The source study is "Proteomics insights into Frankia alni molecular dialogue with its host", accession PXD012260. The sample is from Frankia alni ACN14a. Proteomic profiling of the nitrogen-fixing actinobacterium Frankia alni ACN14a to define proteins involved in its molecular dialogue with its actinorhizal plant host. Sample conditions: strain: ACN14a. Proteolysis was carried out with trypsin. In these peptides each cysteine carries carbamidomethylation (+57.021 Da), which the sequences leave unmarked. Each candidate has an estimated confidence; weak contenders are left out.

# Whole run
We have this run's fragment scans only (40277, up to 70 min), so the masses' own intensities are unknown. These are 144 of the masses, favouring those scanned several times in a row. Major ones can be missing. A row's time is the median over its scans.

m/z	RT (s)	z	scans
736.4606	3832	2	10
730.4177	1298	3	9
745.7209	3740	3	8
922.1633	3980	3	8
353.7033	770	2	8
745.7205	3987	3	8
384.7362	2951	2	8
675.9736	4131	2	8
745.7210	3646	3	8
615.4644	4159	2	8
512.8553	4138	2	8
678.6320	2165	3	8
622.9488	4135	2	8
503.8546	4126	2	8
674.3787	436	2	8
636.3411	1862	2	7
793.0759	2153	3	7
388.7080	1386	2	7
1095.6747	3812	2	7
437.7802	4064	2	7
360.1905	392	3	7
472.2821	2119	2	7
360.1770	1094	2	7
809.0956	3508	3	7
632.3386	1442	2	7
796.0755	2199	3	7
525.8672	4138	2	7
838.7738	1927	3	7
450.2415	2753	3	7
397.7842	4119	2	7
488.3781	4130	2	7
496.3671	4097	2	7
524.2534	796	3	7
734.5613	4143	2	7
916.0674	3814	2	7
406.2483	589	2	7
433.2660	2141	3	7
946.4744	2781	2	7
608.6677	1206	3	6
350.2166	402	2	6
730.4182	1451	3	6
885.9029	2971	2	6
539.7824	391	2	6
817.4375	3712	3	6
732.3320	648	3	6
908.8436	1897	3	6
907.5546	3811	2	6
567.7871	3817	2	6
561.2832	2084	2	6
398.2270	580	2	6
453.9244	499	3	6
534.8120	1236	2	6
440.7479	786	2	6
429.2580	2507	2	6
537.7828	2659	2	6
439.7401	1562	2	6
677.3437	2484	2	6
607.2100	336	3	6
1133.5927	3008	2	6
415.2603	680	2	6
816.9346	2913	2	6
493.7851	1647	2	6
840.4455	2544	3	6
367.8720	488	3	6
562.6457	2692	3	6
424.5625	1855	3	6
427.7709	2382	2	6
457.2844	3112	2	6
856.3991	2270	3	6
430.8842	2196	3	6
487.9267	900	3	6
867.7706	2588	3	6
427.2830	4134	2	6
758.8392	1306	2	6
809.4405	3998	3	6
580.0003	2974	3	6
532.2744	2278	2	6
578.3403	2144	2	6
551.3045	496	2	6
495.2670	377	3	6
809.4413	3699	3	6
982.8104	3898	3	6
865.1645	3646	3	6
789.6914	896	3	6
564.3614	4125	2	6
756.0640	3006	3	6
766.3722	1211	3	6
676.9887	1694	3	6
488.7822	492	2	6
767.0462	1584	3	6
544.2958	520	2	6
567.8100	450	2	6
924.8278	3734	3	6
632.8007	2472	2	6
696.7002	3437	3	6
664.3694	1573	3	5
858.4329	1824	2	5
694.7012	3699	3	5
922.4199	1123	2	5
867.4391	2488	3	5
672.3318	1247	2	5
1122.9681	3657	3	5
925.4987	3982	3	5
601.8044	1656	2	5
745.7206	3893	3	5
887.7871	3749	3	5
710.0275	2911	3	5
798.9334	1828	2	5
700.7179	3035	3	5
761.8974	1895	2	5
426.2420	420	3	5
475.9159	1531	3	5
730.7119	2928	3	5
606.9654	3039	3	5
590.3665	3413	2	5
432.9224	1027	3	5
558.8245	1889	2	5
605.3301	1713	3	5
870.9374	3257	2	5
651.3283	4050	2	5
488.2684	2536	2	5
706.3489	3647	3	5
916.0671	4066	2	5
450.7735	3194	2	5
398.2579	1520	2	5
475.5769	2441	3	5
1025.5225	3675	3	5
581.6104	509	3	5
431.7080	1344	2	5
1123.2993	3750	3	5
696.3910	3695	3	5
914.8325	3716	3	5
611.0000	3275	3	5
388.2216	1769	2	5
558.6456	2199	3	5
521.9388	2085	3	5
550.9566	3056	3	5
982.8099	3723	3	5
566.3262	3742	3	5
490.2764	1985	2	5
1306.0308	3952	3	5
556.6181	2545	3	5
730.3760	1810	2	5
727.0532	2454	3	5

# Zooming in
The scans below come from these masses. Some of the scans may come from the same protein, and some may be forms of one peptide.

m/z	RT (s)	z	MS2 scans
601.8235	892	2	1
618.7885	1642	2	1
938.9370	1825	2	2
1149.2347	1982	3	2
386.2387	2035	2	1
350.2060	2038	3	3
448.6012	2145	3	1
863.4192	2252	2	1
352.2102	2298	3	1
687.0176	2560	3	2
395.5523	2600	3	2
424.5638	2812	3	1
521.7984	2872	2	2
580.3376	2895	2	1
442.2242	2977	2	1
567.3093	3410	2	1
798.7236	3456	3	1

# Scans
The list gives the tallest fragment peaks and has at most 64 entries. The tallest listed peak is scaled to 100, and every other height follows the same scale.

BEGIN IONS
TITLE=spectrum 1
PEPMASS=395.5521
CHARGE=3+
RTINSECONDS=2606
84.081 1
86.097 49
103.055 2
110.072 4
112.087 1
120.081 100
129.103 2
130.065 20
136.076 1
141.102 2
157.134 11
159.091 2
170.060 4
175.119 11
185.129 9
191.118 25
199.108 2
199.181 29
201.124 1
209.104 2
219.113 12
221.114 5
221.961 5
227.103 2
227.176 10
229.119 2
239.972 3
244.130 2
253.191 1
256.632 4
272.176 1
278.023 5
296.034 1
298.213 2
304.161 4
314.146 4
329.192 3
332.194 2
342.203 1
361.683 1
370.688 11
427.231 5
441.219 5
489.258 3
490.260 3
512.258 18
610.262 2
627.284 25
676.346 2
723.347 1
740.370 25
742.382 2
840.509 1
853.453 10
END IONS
Matched peaks:
- immonium L/I, 86.097
- immonium H, 110.072
- immonium R-NH3, 112.087
- immonium F, 120.081
- int(AL-CO), 157.134
- y(1), 175.119
- int(AL), 185.129
- a(2), 191.118
- int(LL-CO), 199.181
- int(LD-CO), 201.124
- int(AH), 209.104
- b(2), 219.113
- y(3) 2+, 221.114
- int(LL), 227.176
- int(LD), 229.119
- y(4) 2+, 256.632
- int(ALL), 298.213
- y(2), 304.161
- y(5) 2+, 314.146
- b(3), 332.194
- int(LLD), 342.203
- y(6)-H2O 2+, 361.683
- y(6) 2+, 370.688
- y(7) 2+, 427.231
- y(3), 441.219
- y(4), 512.258
- y(5)-NH3, 610.262
- y(5), 627.284
- y(6)-NH3, 723.347
- y(6), 740.370
- y(7), 853.453
Peptide call: FALLLDAHER
Confidence: 99%

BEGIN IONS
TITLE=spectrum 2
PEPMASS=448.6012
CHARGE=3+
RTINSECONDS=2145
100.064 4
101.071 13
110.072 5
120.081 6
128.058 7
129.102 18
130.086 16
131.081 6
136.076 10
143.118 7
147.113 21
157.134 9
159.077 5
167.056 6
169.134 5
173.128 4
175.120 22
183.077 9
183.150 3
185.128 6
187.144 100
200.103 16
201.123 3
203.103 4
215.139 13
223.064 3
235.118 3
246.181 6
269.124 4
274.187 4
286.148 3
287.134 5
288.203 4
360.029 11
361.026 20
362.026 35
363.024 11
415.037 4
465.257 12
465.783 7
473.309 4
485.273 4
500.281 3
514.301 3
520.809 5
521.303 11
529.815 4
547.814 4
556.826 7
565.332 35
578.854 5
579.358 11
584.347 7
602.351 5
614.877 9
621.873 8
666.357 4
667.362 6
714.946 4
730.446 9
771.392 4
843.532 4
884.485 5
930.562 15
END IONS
Matched peaks:
- immonium Q, 101.071
- y(1)-H2O, 129.102
- y(1)-NH3, 130.086
- y(1), 147.113
- int(LA-CO), 157.134
- int(SI-CO), 173.128
- int(LA), 185.128
- a(2), 187.144
- int(AQ), 200.103
- int(SI), 201.123
- b(2), 215.139
- y(2), 246.181
- int(AQS-H2O), 269.124
- int(AQS), 287.134
- y(8) 2+, 465.783
- y(4), 473.309
- int(IKEN), 485.273
- y(9)-H2O 2+, 520.809
- y(9)-NH3 2+, 521.303
- y(9) 2+, 529.815
- y(10) 2+, 565.332
- y(5), 602.351
- y(11) 2+, 621.873
- y(6), 730.446
- y(7), 843.532
- y(8), 930.562
Peptide call: TLAQSIKENLVK
Confidence: 99%

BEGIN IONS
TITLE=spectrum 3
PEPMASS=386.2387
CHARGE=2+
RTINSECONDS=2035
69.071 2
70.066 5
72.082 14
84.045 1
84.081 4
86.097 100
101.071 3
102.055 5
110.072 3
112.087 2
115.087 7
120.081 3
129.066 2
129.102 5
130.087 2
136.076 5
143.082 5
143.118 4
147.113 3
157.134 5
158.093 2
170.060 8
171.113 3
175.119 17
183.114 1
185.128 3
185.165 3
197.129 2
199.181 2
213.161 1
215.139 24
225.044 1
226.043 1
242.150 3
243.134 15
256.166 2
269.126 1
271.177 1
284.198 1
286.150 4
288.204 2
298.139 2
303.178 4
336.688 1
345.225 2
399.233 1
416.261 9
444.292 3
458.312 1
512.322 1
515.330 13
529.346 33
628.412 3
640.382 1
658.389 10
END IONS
Matched peaks:
- immonium V, 72.082
- immonium E-H2O, 84.045
- immonium L/I, 86.097
- immonium E, 102.055
- immonium R-NH3, 112.087
- int(AV-CO), 143.118
- y(1)-NH3, 158.093
- int(AV), 171.113
- y(1), 175.119
- int(VL-CO), 185.165
- int(VL), 213.161
- a(2), 215.139
- int(AAV), 242.150
- b(2), 243.134
- y(2)-NH3, 271.177
- int(AVL), 284.198
- y(2), 288.204
- y(4), 458.312
- y(5)-NH3, 512.322
- y(5), 529.346
- y(6)-H2O, 640.382
- y(6), 658.389
Peptide call: IEAAVLR
Confidence: 80%
Other candidates: ELLAAVR (confidence 15%)
The evidence is split between these peptides.
Likely also present: AALAVGLR, 2+, precursor 385.75. Ions: b(2) 143.082, b(3) 256.166, y(3) 345.225, y(4) 444.292, y(5) 515.330, y(6) 628.412

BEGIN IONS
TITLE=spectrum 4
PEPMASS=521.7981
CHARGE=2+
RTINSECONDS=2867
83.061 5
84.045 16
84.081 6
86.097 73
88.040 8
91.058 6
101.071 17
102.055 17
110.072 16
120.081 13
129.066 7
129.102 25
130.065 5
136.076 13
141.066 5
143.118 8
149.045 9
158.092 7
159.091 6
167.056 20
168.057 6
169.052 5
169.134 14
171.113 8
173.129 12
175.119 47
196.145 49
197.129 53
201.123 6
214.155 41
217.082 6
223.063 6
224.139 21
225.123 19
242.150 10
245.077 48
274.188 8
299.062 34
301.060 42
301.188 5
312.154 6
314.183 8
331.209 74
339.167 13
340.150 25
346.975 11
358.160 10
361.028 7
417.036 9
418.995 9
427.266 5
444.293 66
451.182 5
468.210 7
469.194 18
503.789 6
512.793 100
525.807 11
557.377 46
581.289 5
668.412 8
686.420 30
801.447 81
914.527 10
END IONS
Matched peaks:
- immonium E-H2O, 84.045
- immonium L/I, 86.097
- immonium D, 88.040
- a(1), 101.071
- immonium E, 102.055
- int(LG-CO), 143.118
- y(1)-NH3, 158.092
- int(LG), 171.113
- y(1), 175.119
- a(2), 214.155
- int(DE-CO), 217.082
- b(2)-H2O, 224.139
- b(2)-NH3, 225.123
- b(2), 242.150
- int(DE), 245.077
- y(2), 274.188
- y(3)-NH3, 314.183
- y(3), 331.209
- b(3)-H2O, 339.167
- b(3)-NH3, 340.150
- int(LDE), 358.160
- y(4)-NH3, 427.266
- y(4), 444.293
- b(4)-H2O, 468.210
- b(4)-NH3, 469.194
- parent-H2O 2+, 512.793
- y(5), 557.377
- b(5)-H2O, 581.289
- y(6)-H2O, 668.412
- y(6), 686.420
- y(7), 801.447
- y(8), 914.527
Peptide call: QLDELLGVR
Confidence: 99%

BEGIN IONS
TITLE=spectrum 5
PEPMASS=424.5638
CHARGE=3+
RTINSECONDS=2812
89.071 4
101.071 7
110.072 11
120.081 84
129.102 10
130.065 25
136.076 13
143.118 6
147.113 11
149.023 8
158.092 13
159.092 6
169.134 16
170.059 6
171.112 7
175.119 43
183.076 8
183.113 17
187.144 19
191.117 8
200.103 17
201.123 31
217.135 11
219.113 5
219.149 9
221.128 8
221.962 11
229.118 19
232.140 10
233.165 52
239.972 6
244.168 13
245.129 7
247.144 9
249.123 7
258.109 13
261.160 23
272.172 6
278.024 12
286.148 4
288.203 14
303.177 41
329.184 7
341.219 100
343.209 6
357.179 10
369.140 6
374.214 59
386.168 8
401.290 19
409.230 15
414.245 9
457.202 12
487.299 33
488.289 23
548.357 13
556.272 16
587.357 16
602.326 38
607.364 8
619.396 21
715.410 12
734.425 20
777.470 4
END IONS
Matched peaks:
- immonium Q, 101.071
- y(1)-NH3, 158.092
- y(1), 175.119
- b(2)-NH3, 183.076
- b(2), 200.103
- y(2), 232.140
- int(ADA), 258.109
- y(3)-NH3, 286.148
- y(3), 303.177
- int(ADAV), 357.179
- b(4)-NH3, 369.140
- y(4), 374.214
- b(4), 386.168
- b(5), 457.202
- y(5), 487.299
- b(6), 556.272
- y(6), 602.326
- y(7), 715.410
Peptide call: AQADAVLDLAAGR selected as M+1
Confidence: 99%

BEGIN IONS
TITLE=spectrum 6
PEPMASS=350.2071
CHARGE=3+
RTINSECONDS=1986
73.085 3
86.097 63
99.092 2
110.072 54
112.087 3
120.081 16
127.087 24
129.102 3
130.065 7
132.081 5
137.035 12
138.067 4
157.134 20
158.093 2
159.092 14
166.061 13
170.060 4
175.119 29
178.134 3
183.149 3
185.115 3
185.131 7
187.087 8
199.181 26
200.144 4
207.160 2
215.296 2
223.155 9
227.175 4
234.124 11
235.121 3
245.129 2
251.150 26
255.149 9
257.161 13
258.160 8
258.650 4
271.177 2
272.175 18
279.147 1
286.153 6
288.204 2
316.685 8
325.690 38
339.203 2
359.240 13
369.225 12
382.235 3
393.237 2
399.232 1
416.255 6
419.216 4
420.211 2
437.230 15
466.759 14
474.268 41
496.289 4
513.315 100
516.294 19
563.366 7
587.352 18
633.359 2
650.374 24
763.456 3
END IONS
Matched peaks:
- immonium L/I, 86.097
- immonium H, 110.072
- immonium R-NH3, 112.087
- y(1)-NH3, 158.093
- immonium W, 159.092
- y(1), 175.119
- int(LH-CO), 223.155
- int(HP), 235.121
- int(LH), 251.150
- y(4) 2+, 257.161
- a(2), 258.160
- b(2), 286.153
- y(5) 2+, 325.690
- int(PLQ), 339.203
- y(6) 2+, 382.235
- int(WLH), 437.230
- y(7)-NH3 2+, 466.759
- y(4)-NH3, 496.289
- y(4), 513.315
- y(5), 650.374
- y(6), 763.456
Peptide call: VWLHPLQR
Confidence: 95%

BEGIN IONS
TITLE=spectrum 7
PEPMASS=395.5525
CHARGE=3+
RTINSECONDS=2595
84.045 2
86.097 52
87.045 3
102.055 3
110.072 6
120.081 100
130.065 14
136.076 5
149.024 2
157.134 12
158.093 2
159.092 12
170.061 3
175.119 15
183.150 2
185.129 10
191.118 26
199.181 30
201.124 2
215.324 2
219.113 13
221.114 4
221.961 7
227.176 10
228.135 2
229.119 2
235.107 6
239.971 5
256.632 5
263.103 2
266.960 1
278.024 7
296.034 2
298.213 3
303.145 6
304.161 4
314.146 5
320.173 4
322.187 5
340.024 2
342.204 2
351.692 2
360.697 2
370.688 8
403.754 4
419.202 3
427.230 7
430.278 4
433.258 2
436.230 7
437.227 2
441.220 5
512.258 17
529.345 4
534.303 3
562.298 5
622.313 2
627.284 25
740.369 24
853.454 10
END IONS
Same precursor as scan 1 and at about the same time. Shared peaks include that scan's y(4), y(4) 2+, y(5), y(5) 2+, y(6), y(6) 2+, y(7) and y(7) 2+.
Matched peaks:
- immonium E-H2O, 84.045
- immonium L/I, 86.097
- immonium E, 102.055
- immonium H, 110.072
- immonium F, 120.081
- int(AL-CO), 157.134
- y(1)-NH3, 158.093
- y(1), 175.119
- int(AL), 185.129
- a(2), 191.118
- int(LL-CO), 199.181
- int(LD-CO), 201.124
- b(2), 219.113
- y(3) 2+, 221.114
- int(LL), 227.176
- int(LD), 229.119
- y(4) 2+, 256.632
- int(ALL), 298.213
- y(2), 304.161
- y(5) 2+, 314.146
- int(LLD), 342.204
- y(6) 2+, 370.688
- y(7) 2+, 427.230
- y(3), 441.220
- y(4), 512.258
- y(5), 627.284
- y(6), 740.369
- y(7), 853.454
Peptide call: FALLLDAHER
Confidence: 99%

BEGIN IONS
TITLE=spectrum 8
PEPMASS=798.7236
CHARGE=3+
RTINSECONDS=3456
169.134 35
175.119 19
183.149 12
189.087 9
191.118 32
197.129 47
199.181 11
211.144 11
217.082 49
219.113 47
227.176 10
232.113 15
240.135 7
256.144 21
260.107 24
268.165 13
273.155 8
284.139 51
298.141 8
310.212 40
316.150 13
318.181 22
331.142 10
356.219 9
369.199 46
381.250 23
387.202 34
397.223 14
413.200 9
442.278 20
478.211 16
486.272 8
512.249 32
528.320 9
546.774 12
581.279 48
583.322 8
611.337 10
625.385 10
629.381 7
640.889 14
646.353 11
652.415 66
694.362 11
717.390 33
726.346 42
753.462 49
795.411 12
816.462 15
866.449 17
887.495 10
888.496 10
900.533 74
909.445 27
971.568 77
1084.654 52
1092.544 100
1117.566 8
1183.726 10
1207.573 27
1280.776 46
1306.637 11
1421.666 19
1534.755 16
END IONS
Matched peaks:
- y(1), 175.119
- a(2), 191.118
- b(2), 219.113
- int(PEA), 298.141
- b(3), 318.181
- y(3), 369.199
- int(PWL), 397.223
- b(4), 478.211
- int(PWLD), 512.249
- y(10) 2+, 546.774
- y(5), 581.279
- y(6), 694.362
- int(PWLDVD), 726.346
- y(7), 795.411
- y(8), 866.449
- y(16) 2+, 909.445
- y(10), 1092.544
- y(11), 1207.573
- y(12), 1306.637
- y(13), 1421.666
- y(14), 1534.755
Peptide call: AFVCVPWLDVDPEATLPDHGR
Confidence: 99%
Likely also present: SEVPVLAFTPIPAVR, 2+, precursor 798.46. Ions: b(2) 217.082, b(3) 316.150, y(4) 442.278, y(6) 652.415, y(7) 753.462, y(8) 900.533, y(9) 971.568, y(10) 1084.654, y(11) 1183.726, y(12) 1280.776

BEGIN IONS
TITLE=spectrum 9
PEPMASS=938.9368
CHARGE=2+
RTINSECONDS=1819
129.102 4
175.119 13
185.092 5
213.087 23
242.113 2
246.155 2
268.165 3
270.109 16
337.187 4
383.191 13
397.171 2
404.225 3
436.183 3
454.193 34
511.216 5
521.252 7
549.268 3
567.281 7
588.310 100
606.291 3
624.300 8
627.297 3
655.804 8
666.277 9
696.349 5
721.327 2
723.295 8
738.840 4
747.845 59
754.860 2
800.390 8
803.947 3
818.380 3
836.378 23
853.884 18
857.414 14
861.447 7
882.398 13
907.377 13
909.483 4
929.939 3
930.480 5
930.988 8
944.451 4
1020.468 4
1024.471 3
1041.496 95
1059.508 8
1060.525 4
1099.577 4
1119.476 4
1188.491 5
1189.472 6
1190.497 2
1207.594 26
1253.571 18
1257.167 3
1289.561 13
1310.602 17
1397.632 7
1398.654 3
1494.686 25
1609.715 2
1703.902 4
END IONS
Matched peaks:
- y(1), 175.119
- int(PS), 185.092
- int(PD), 213.087
- int(PSG), 242.113
- y(2), 246.155
- b(3), 268.165
- int(GPD), 270.109
- b(4), 383.191
- int(PDPS), 397.171
- y(4), 404.225
- int(PDPSG), 454.193
- y(11) 2+, 521.252
- b(6)-H2O, 549.268
- b(6), 567.281
- y(6), 588.310
- b(7)-H2O, 606.291
- b(7), 624.300
- y(13) 2+, 627.297
- y(14) 2+, 655.804
- y(16)-H2O 2+, 738.840
- y(16) 2+, 747.845
- y(8), 800.390
- b(9)-H2O, 818.380
- b(9), 836.378
- y(18) 2+, 853.884
- y(9), 857.414
- y(19) 2+, 882.398
- parent-H2O 2+, 929.939
- y(10), 944.451
- b(11), 1020.468
- y(11)-NH3, 1024.471
- y(11), 1041.496
- y(13), 1253.571
- b(14), 1289.561
- y(14), 1310.602
- y(15), 1397.632
- y(16), 1494.686
- y(17), 1609.715
Peptide call: LGPDPSGPDPSGPDPSGTAR
Confidence: 99%

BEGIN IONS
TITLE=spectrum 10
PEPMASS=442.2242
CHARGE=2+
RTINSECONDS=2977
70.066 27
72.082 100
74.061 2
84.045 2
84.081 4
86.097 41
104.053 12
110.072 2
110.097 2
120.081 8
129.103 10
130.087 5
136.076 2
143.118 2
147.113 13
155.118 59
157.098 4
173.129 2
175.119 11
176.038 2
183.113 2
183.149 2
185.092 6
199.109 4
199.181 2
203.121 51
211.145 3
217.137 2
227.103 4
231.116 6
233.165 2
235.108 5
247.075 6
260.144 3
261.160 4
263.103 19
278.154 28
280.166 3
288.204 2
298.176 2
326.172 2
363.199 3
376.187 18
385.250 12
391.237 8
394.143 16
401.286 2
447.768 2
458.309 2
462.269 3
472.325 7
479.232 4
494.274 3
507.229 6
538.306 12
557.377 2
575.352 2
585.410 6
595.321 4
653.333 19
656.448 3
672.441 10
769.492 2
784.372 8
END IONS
Matched peaks:
- immonium V, 72.082
- immonium K-NH3, 84.081
- immonium L/I, 86.097
- immonium M, 104.053
- immonium F, 120.081
- y(1)-H2O, 129.103
- y(1)-NH3, 130.087
- y(1), 147.113
- a(2), 203.121
- b(2), 231.116
- int(FL-CO), 233.165
- int(DF-CO), 235.108
- int(MD), 247.075
- y(2)-H2O, 260.144
- int(FL), 261.160
- int(DF), 263.103
- y(2), 278.154
- int(DFL), 376.187
- y(3), 391.237
- int(MDF), 394.143
- int(MDFL), 507.229
- y(4), 538.306
- y(5), 653.333
- y(6), 784.372
Peptide call: VMDFLMK
Confidence: 99%

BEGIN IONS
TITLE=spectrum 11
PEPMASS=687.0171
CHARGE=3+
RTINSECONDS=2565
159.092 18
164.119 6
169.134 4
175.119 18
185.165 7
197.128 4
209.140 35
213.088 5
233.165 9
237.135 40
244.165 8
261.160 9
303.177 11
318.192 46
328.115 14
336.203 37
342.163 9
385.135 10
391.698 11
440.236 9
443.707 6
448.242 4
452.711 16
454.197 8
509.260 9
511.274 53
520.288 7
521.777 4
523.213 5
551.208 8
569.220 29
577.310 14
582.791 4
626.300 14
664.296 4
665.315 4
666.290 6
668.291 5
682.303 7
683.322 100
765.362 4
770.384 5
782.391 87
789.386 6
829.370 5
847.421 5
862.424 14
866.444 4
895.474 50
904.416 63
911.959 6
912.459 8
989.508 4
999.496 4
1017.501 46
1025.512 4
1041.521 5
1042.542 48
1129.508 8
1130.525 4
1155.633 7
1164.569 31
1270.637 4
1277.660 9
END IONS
Matched peaks:
- int(VP-CO), 169.134
- y(1), 175.119
- int(VP), 197.128
- a(2), 209.140
- int(PD), 213.088
- int(IF-CO), 233.165
- b(2), 237.135
- int(IF), 261.160
- y(2), 303.177
- b(3)-H2O, 318.192
- int(PDD), 328.115
- b(3), 336.203
- y(6) 2+, 342.163
- int(GPDD), 385.135
- y(7) 2+, 391.698
- y(3), 440.236
- b(9)-H2O 2+, 443.707
- y(8) 2+, 448.242
- b(9) 2+, 452.711
- y(4), 511.274
- b(5), 520.288
- y(9) 2+, 521.777
- int(PSGPDD), 569.220
- b(6), 577.310
- b(11) 2+, 582.791
- y(5), 626.300
- y(6)-H2O, 665.315
- y(6)-NH3, 666.290
- y(6), 683.322
- y(7)-NH3, 765.362
- y(14) 2+, 770.384
- y(7), 782.391
- b(8), 789.386
- y(16) 2+, 862.424
- y(8), 895.474
- b(9), 904.416
- y(17) 2+, 911.959
- y(17) 2+ M+1, 912.459
- a(10), 989.508
- b(10)-H2O, 999.496
- b(10), 1017.501
- y(9)-NH3, 1025.512
- y(9), 1042.542
- y(10), 1155.633
- b(11), 1164.569
- b(12), 1277.660
Peptide call: HVVPSGPDDIFLVGDAHQR
Confidence: 99%

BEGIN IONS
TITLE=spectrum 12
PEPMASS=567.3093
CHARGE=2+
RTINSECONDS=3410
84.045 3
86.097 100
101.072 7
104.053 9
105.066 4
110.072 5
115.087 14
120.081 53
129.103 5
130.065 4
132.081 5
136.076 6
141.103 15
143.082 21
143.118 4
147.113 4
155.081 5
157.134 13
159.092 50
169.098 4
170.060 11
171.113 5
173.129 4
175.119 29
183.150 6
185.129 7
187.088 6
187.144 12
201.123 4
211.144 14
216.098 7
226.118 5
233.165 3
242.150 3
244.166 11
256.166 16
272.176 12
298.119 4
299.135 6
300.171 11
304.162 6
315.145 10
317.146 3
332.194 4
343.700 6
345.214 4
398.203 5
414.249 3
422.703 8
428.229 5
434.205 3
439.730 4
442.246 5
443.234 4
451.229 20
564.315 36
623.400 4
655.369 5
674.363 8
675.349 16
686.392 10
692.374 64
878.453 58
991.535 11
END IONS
Matched peaks:
- immonium E-H2O, 84.045
- immonium L/I, 86.097
- immonium Q, 101.072
- a(2), 115.087
- immonium F, 120.081
- b(2), 143.082
- int(AL-CO), 157.134
- immonium W, 159.092
- y(1), 175.119
- int(AL), 185.129
- int(QI), 242.150
- b(3), 256.166
- int(LW-CO), 272.176
- int(LW), 300.171
- y(2), 304.162
- int(WQ), 315.145
- a(4), 414.249
- int(LWQ), 428.229
- y(3)-NH3, 434.205
- y(6) 2+, 439.730
- b(4), 442.246
- y(3), 451.229
- y(4), 564.315
- y(5)-H2O, 674.363
- y(5)-NH3, 675.349
- y(5), 692.374
- y(6), 878.453
- y(7), 991.535
Peptide call: AALWQIFER
Confidence: 99%

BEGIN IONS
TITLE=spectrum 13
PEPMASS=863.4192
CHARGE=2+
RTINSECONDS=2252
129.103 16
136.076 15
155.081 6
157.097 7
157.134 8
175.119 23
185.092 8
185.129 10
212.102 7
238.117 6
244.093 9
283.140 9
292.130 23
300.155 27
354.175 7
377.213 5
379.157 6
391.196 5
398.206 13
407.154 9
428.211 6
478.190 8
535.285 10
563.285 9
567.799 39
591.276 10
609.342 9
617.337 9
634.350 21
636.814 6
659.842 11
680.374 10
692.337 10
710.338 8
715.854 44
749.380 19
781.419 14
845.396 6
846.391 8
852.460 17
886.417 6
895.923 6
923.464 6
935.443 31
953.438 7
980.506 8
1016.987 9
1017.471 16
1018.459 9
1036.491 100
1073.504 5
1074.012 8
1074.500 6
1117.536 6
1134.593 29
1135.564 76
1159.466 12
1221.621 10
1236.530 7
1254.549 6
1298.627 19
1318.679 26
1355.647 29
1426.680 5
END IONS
Matched peaks:
- immonium Y, 136.076
- a(2), 157.134
- y(1), 175.119
- b(2), 185.129
- int(DAG), 244.093
- int(AGY), 292.130
- b(3), 300.155
- y(3), 377.213
- int(AGYV), 391.196
- int(DAGY), 407.154
- b(5), 428.211
- y(5), 535.285
- a(6), 563.285
- b(6), 591.276
- y(6), 634.350
- y(7), 749.380
- y(8)-H2O, 846.391
- y(9), 935.443
- y(10), 1036.491
- y(11)-H2O, 1117.536
- y(11), 1135.564
- y(12), 1298.627
- y(13), 1355.647
- y(14), 1426.680
Peptide call: LADAGYVTADDVSATTR
Confidence: 99%

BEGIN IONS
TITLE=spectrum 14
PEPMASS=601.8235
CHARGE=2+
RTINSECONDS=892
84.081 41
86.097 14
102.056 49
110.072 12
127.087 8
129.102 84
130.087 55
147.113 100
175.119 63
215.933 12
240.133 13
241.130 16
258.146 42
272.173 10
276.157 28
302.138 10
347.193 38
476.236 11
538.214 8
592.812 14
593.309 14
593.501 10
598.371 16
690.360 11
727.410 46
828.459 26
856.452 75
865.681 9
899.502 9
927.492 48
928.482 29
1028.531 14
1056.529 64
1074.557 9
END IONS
Matched peaks:
- immonium K-NH3, 84.081
- immonium L/I, 86.097
- immonium E, 102.056
- y(1)-H2O, 129.102
- y(1)-NH3, 130.087
- y(1), 147.113
- b(2)-NH3, 241.130
- y(2)-H2O, 258.146
- y(2), 276.157
- y(3), 347.193
- y(4), 476.236
- parent-H2O 2+, 592.812
- parent-NH3 2+, 593.309
- b(5), 598.371
- b(6), 727.410
- a(7), 828.459
- b(7), 856.452
- a(8), 899.502
- b(8), 927.492
- b(9), 1056.529
Peptide call: TRQLVEEAEK
Confidence: 99%

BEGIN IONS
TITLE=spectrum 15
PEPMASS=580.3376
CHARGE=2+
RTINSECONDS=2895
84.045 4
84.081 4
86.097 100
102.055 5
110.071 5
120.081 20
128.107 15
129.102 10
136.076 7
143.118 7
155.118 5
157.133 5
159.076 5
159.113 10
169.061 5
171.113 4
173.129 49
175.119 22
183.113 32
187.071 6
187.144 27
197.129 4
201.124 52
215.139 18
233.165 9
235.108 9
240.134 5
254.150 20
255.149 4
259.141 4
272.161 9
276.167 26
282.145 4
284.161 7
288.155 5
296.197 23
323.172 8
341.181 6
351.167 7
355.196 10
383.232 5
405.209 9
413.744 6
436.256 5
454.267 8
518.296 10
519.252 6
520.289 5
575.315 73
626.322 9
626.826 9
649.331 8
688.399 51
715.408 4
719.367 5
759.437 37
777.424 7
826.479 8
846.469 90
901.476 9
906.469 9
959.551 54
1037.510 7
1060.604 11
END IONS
Matched peaks:
- immonium E-H2O, 84.045
- immonium L/I, 86.097
- immonium E, 102.055
- int(LG-CO), 143.118
- int(SA), 159.076
- int(LG), 171.113
- a(2), 173.129
- y(1), 175.119
- b(2)-H2O, 183.113
- int(TL-CO), 187.144
- int(TL-H2O), 197.129
- b(2), 201.124
- int(TL), 215.139
- int(LSA-H2O), 254.150
- y(2)-NH3, 259.141
- int(LSA), 272.161
- y(2), 276.167
- b(3)-H2O, 296.197
- b(4)-H2O, 383.232
- y(3), 405.209
- b(5)-H2O, 454.267
- y(4), 518.296
- y(5), 575.315
- y(6), 688.399
- y(7), 759.437
- y(8), 846.469
- y(9), 959.551
- y(10), 1060.604
Peptide call: VTLSALGIETR
Confidence: 99%
Likely also present: EGISVTLMEKETFPR, 3+, precursor 579.63. Ions: b(2) 187.071, y(4) 520.289, y(5) 649.331, y(6) 777.424, y(7) 906.469, y(8) 1037.510

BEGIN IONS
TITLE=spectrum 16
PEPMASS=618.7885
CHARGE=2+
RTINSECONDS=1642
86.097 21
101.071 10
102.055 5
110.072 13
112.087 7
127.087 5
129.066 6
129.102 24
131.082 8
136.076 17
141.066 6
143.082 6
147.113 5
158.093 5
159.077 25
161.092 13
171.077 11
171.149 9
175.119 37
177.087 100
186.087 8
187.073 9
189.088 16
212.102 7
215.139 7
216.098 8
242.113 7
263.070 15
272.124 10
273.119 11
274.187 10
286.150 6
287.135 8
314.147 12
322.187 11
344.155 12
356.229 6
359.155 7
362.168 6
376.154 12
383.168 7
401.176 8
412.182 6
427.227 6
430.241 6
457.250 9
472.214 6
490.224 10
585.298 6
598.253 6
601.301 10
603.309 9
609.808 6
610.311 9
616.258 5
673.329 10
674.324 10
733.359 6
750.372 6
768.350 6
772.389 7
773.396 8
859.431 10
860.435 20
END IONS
Matched peaks:
- immonium L/I, 86.097
- immonium E, 102.055
- y(2)-H2O, 159.077
- a(2), 161.092
- b(2)-H2O, 171.077
- y(2), 177.087
- int(GAG), 186.087
- b(2), 189.088
- int(SAG), 216.098
- b(3)-H2O, 272.124
- int(GGAS), 273.119
- y(4)-H2O, 287.135
- y(5)-H2O, 344.155
- b(4)-H2O, 359.155
- y(5), 362.168
- y(7)-H2O, 472.214
- y(7), 490.224
- y(8)-H2O, 585.298
- y(8), 603.309
- b(7)-H2O, 616.258
Peptide call: TSTSAGELGAGGASA
Confidence: 90%

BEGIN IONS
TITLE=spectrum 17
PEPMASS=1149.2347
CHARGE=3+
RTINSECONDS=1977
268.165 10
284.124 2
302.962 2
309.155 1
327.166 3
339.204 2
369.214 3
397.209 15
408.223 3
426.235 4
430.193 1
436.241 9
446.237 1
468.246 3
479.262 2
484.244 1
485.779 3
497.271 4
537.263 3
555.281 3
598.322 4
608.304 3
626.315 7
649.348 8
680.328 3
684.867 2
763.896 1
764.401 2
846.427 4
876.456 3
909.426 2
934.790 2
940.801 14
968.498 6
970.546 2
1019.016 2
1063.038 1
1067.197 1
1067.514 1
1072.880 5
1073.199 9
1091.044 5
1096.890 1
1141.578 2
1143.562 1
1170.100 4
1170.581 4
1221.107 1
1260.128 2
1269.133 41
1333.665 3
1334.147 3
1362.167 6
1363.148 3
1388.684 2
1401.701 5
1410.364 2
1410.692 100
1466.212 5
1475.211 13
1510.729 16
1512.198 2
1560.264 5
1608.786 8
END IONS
Matched peaks: -
Peptide call: unknown

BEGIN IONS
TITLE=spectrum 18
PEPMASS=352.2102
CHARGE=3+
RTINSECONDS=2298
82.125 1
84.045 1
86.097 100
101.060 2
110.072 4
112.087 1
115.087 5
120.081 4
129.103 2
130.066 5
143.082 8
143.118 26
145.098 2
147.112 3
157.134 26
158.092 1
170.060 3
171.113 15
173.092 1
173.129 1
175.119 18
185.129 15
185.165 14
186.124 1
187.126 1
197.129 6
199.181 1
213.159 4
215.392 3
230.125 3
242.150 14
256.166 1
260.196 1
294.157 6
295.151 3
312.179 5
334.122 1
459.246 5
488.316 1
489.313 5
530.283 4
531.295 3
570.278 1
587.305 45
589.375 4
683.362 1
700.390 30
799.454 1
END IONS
Matched peaks:
- immonium L/I, 86.097
- immonium H, 110.072
- immonium R-NH3, 112.087
- int(AA-CO), 115.087
- immonium F, 120.081
- int(AA), 143.082
- int(AV-CO), 143.118
- a(2), 157.134
- y(1)-NH3, 158.092
- int(AV), 171.113
- y(1), 175.119
- b(2), 185.129
- int(VL-CO), 185.165
- int(VL), 213.159
- y(3) 2+, 230.125
- int(AAV), 242.150
- b(3), 256.166
- y(5) 2+, 294.157
- y(2)-NH3, 295.151
- y(2), 312.179
- y(3), 459.246
- y(4), 530.283
- y(5)-NH3, 570.278
- y(5), 587.305
- y(6)-NH3, 683.362
- y(6), 700.390
- y(7), 799.454
Peptide call: LAAVLGAFHR
Confidence: 99%

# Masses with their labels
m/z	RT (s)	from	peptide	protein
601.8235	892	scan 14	TRQLVEEAEK	DNA 3'-5' helicase (Q0RC75)
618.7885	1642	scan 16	TSTSAGELGAGGASA	folK
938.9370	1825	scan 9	LGPDPSGPDPSGPDPSGTAR	folK
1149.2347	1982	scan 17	unknown	-
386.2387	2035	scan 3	IEAAVLR (uncertain)	Uricase (Q0RH83), if the peptide is right
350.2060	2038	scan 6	VWLHPLQR	DNA 3'-5' helicase (Q0RC75)
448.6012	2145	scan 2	TLAQSIKENLVK	DNA 3'-5' helicase (Q0RC75)
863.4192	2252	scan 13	LADAGYVTADDVSATTR	Transcription regulator PadR N-terminal domain-containing protein (Q0RAQ8)
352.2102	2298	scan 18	LAAVLGAFHR	Transcription regulator PadR N-terminal domain-containing protein (Q0RAQ8)
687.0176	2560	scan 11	HVVPSGPDDIFLVGDAHQR	DNA 3'-5' helicase (Q0RC75)
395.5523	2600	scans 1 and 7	FALLLDAHER	DNA 3'-5' helicase (Q0RC75)
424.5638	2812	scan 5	AQADAVLDLAAGR selected as M+1	DNA 3'-5' helicase (Q0RC75)
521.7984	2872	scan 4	QLDELLGVR	folK
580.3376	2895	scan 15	VTLSALGIETR	DNA 3'-5' helicase (Q0RC75)
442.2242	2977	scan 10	VMDFLMK	DNA 3'-5' helicase (Q0RC75)
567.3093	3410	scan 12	AALWQIFER	DNA 3'-5' helicase (Q0RC75)
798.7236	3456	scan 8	AFVCVPWLDVDPEATLPDHGR	folK

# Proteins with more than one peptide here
- Scans 1, 2, 5, 6, 7, 10, 11, 12, 14 and 15: 9 peptides of DNA 3'-5' helicase (FRAAL6329, Q0RC75). These scans cover residues 26-32, 174-186, 245-252, 302-313, 423-441, 482-500, 506-516 and 605-614 of its 719 residues.
- Scans 4, 8, 9 and 16: 4 peptides of 2-amino-4-hydroxy-6-hydroxymethyldihydropteridine diphosphokinase (folK, Q0RB57). These scans cover residues 38-46, 132-152 and 176-210 of its 210 residues.
- Scans 13 and 18: 2 peptides of Transcription regulator PadR N-terminal domain-containing protein (FRAAL6859, Q0RAQ8). These scans cover residues 24-33 and 46-62 of its 276 residues.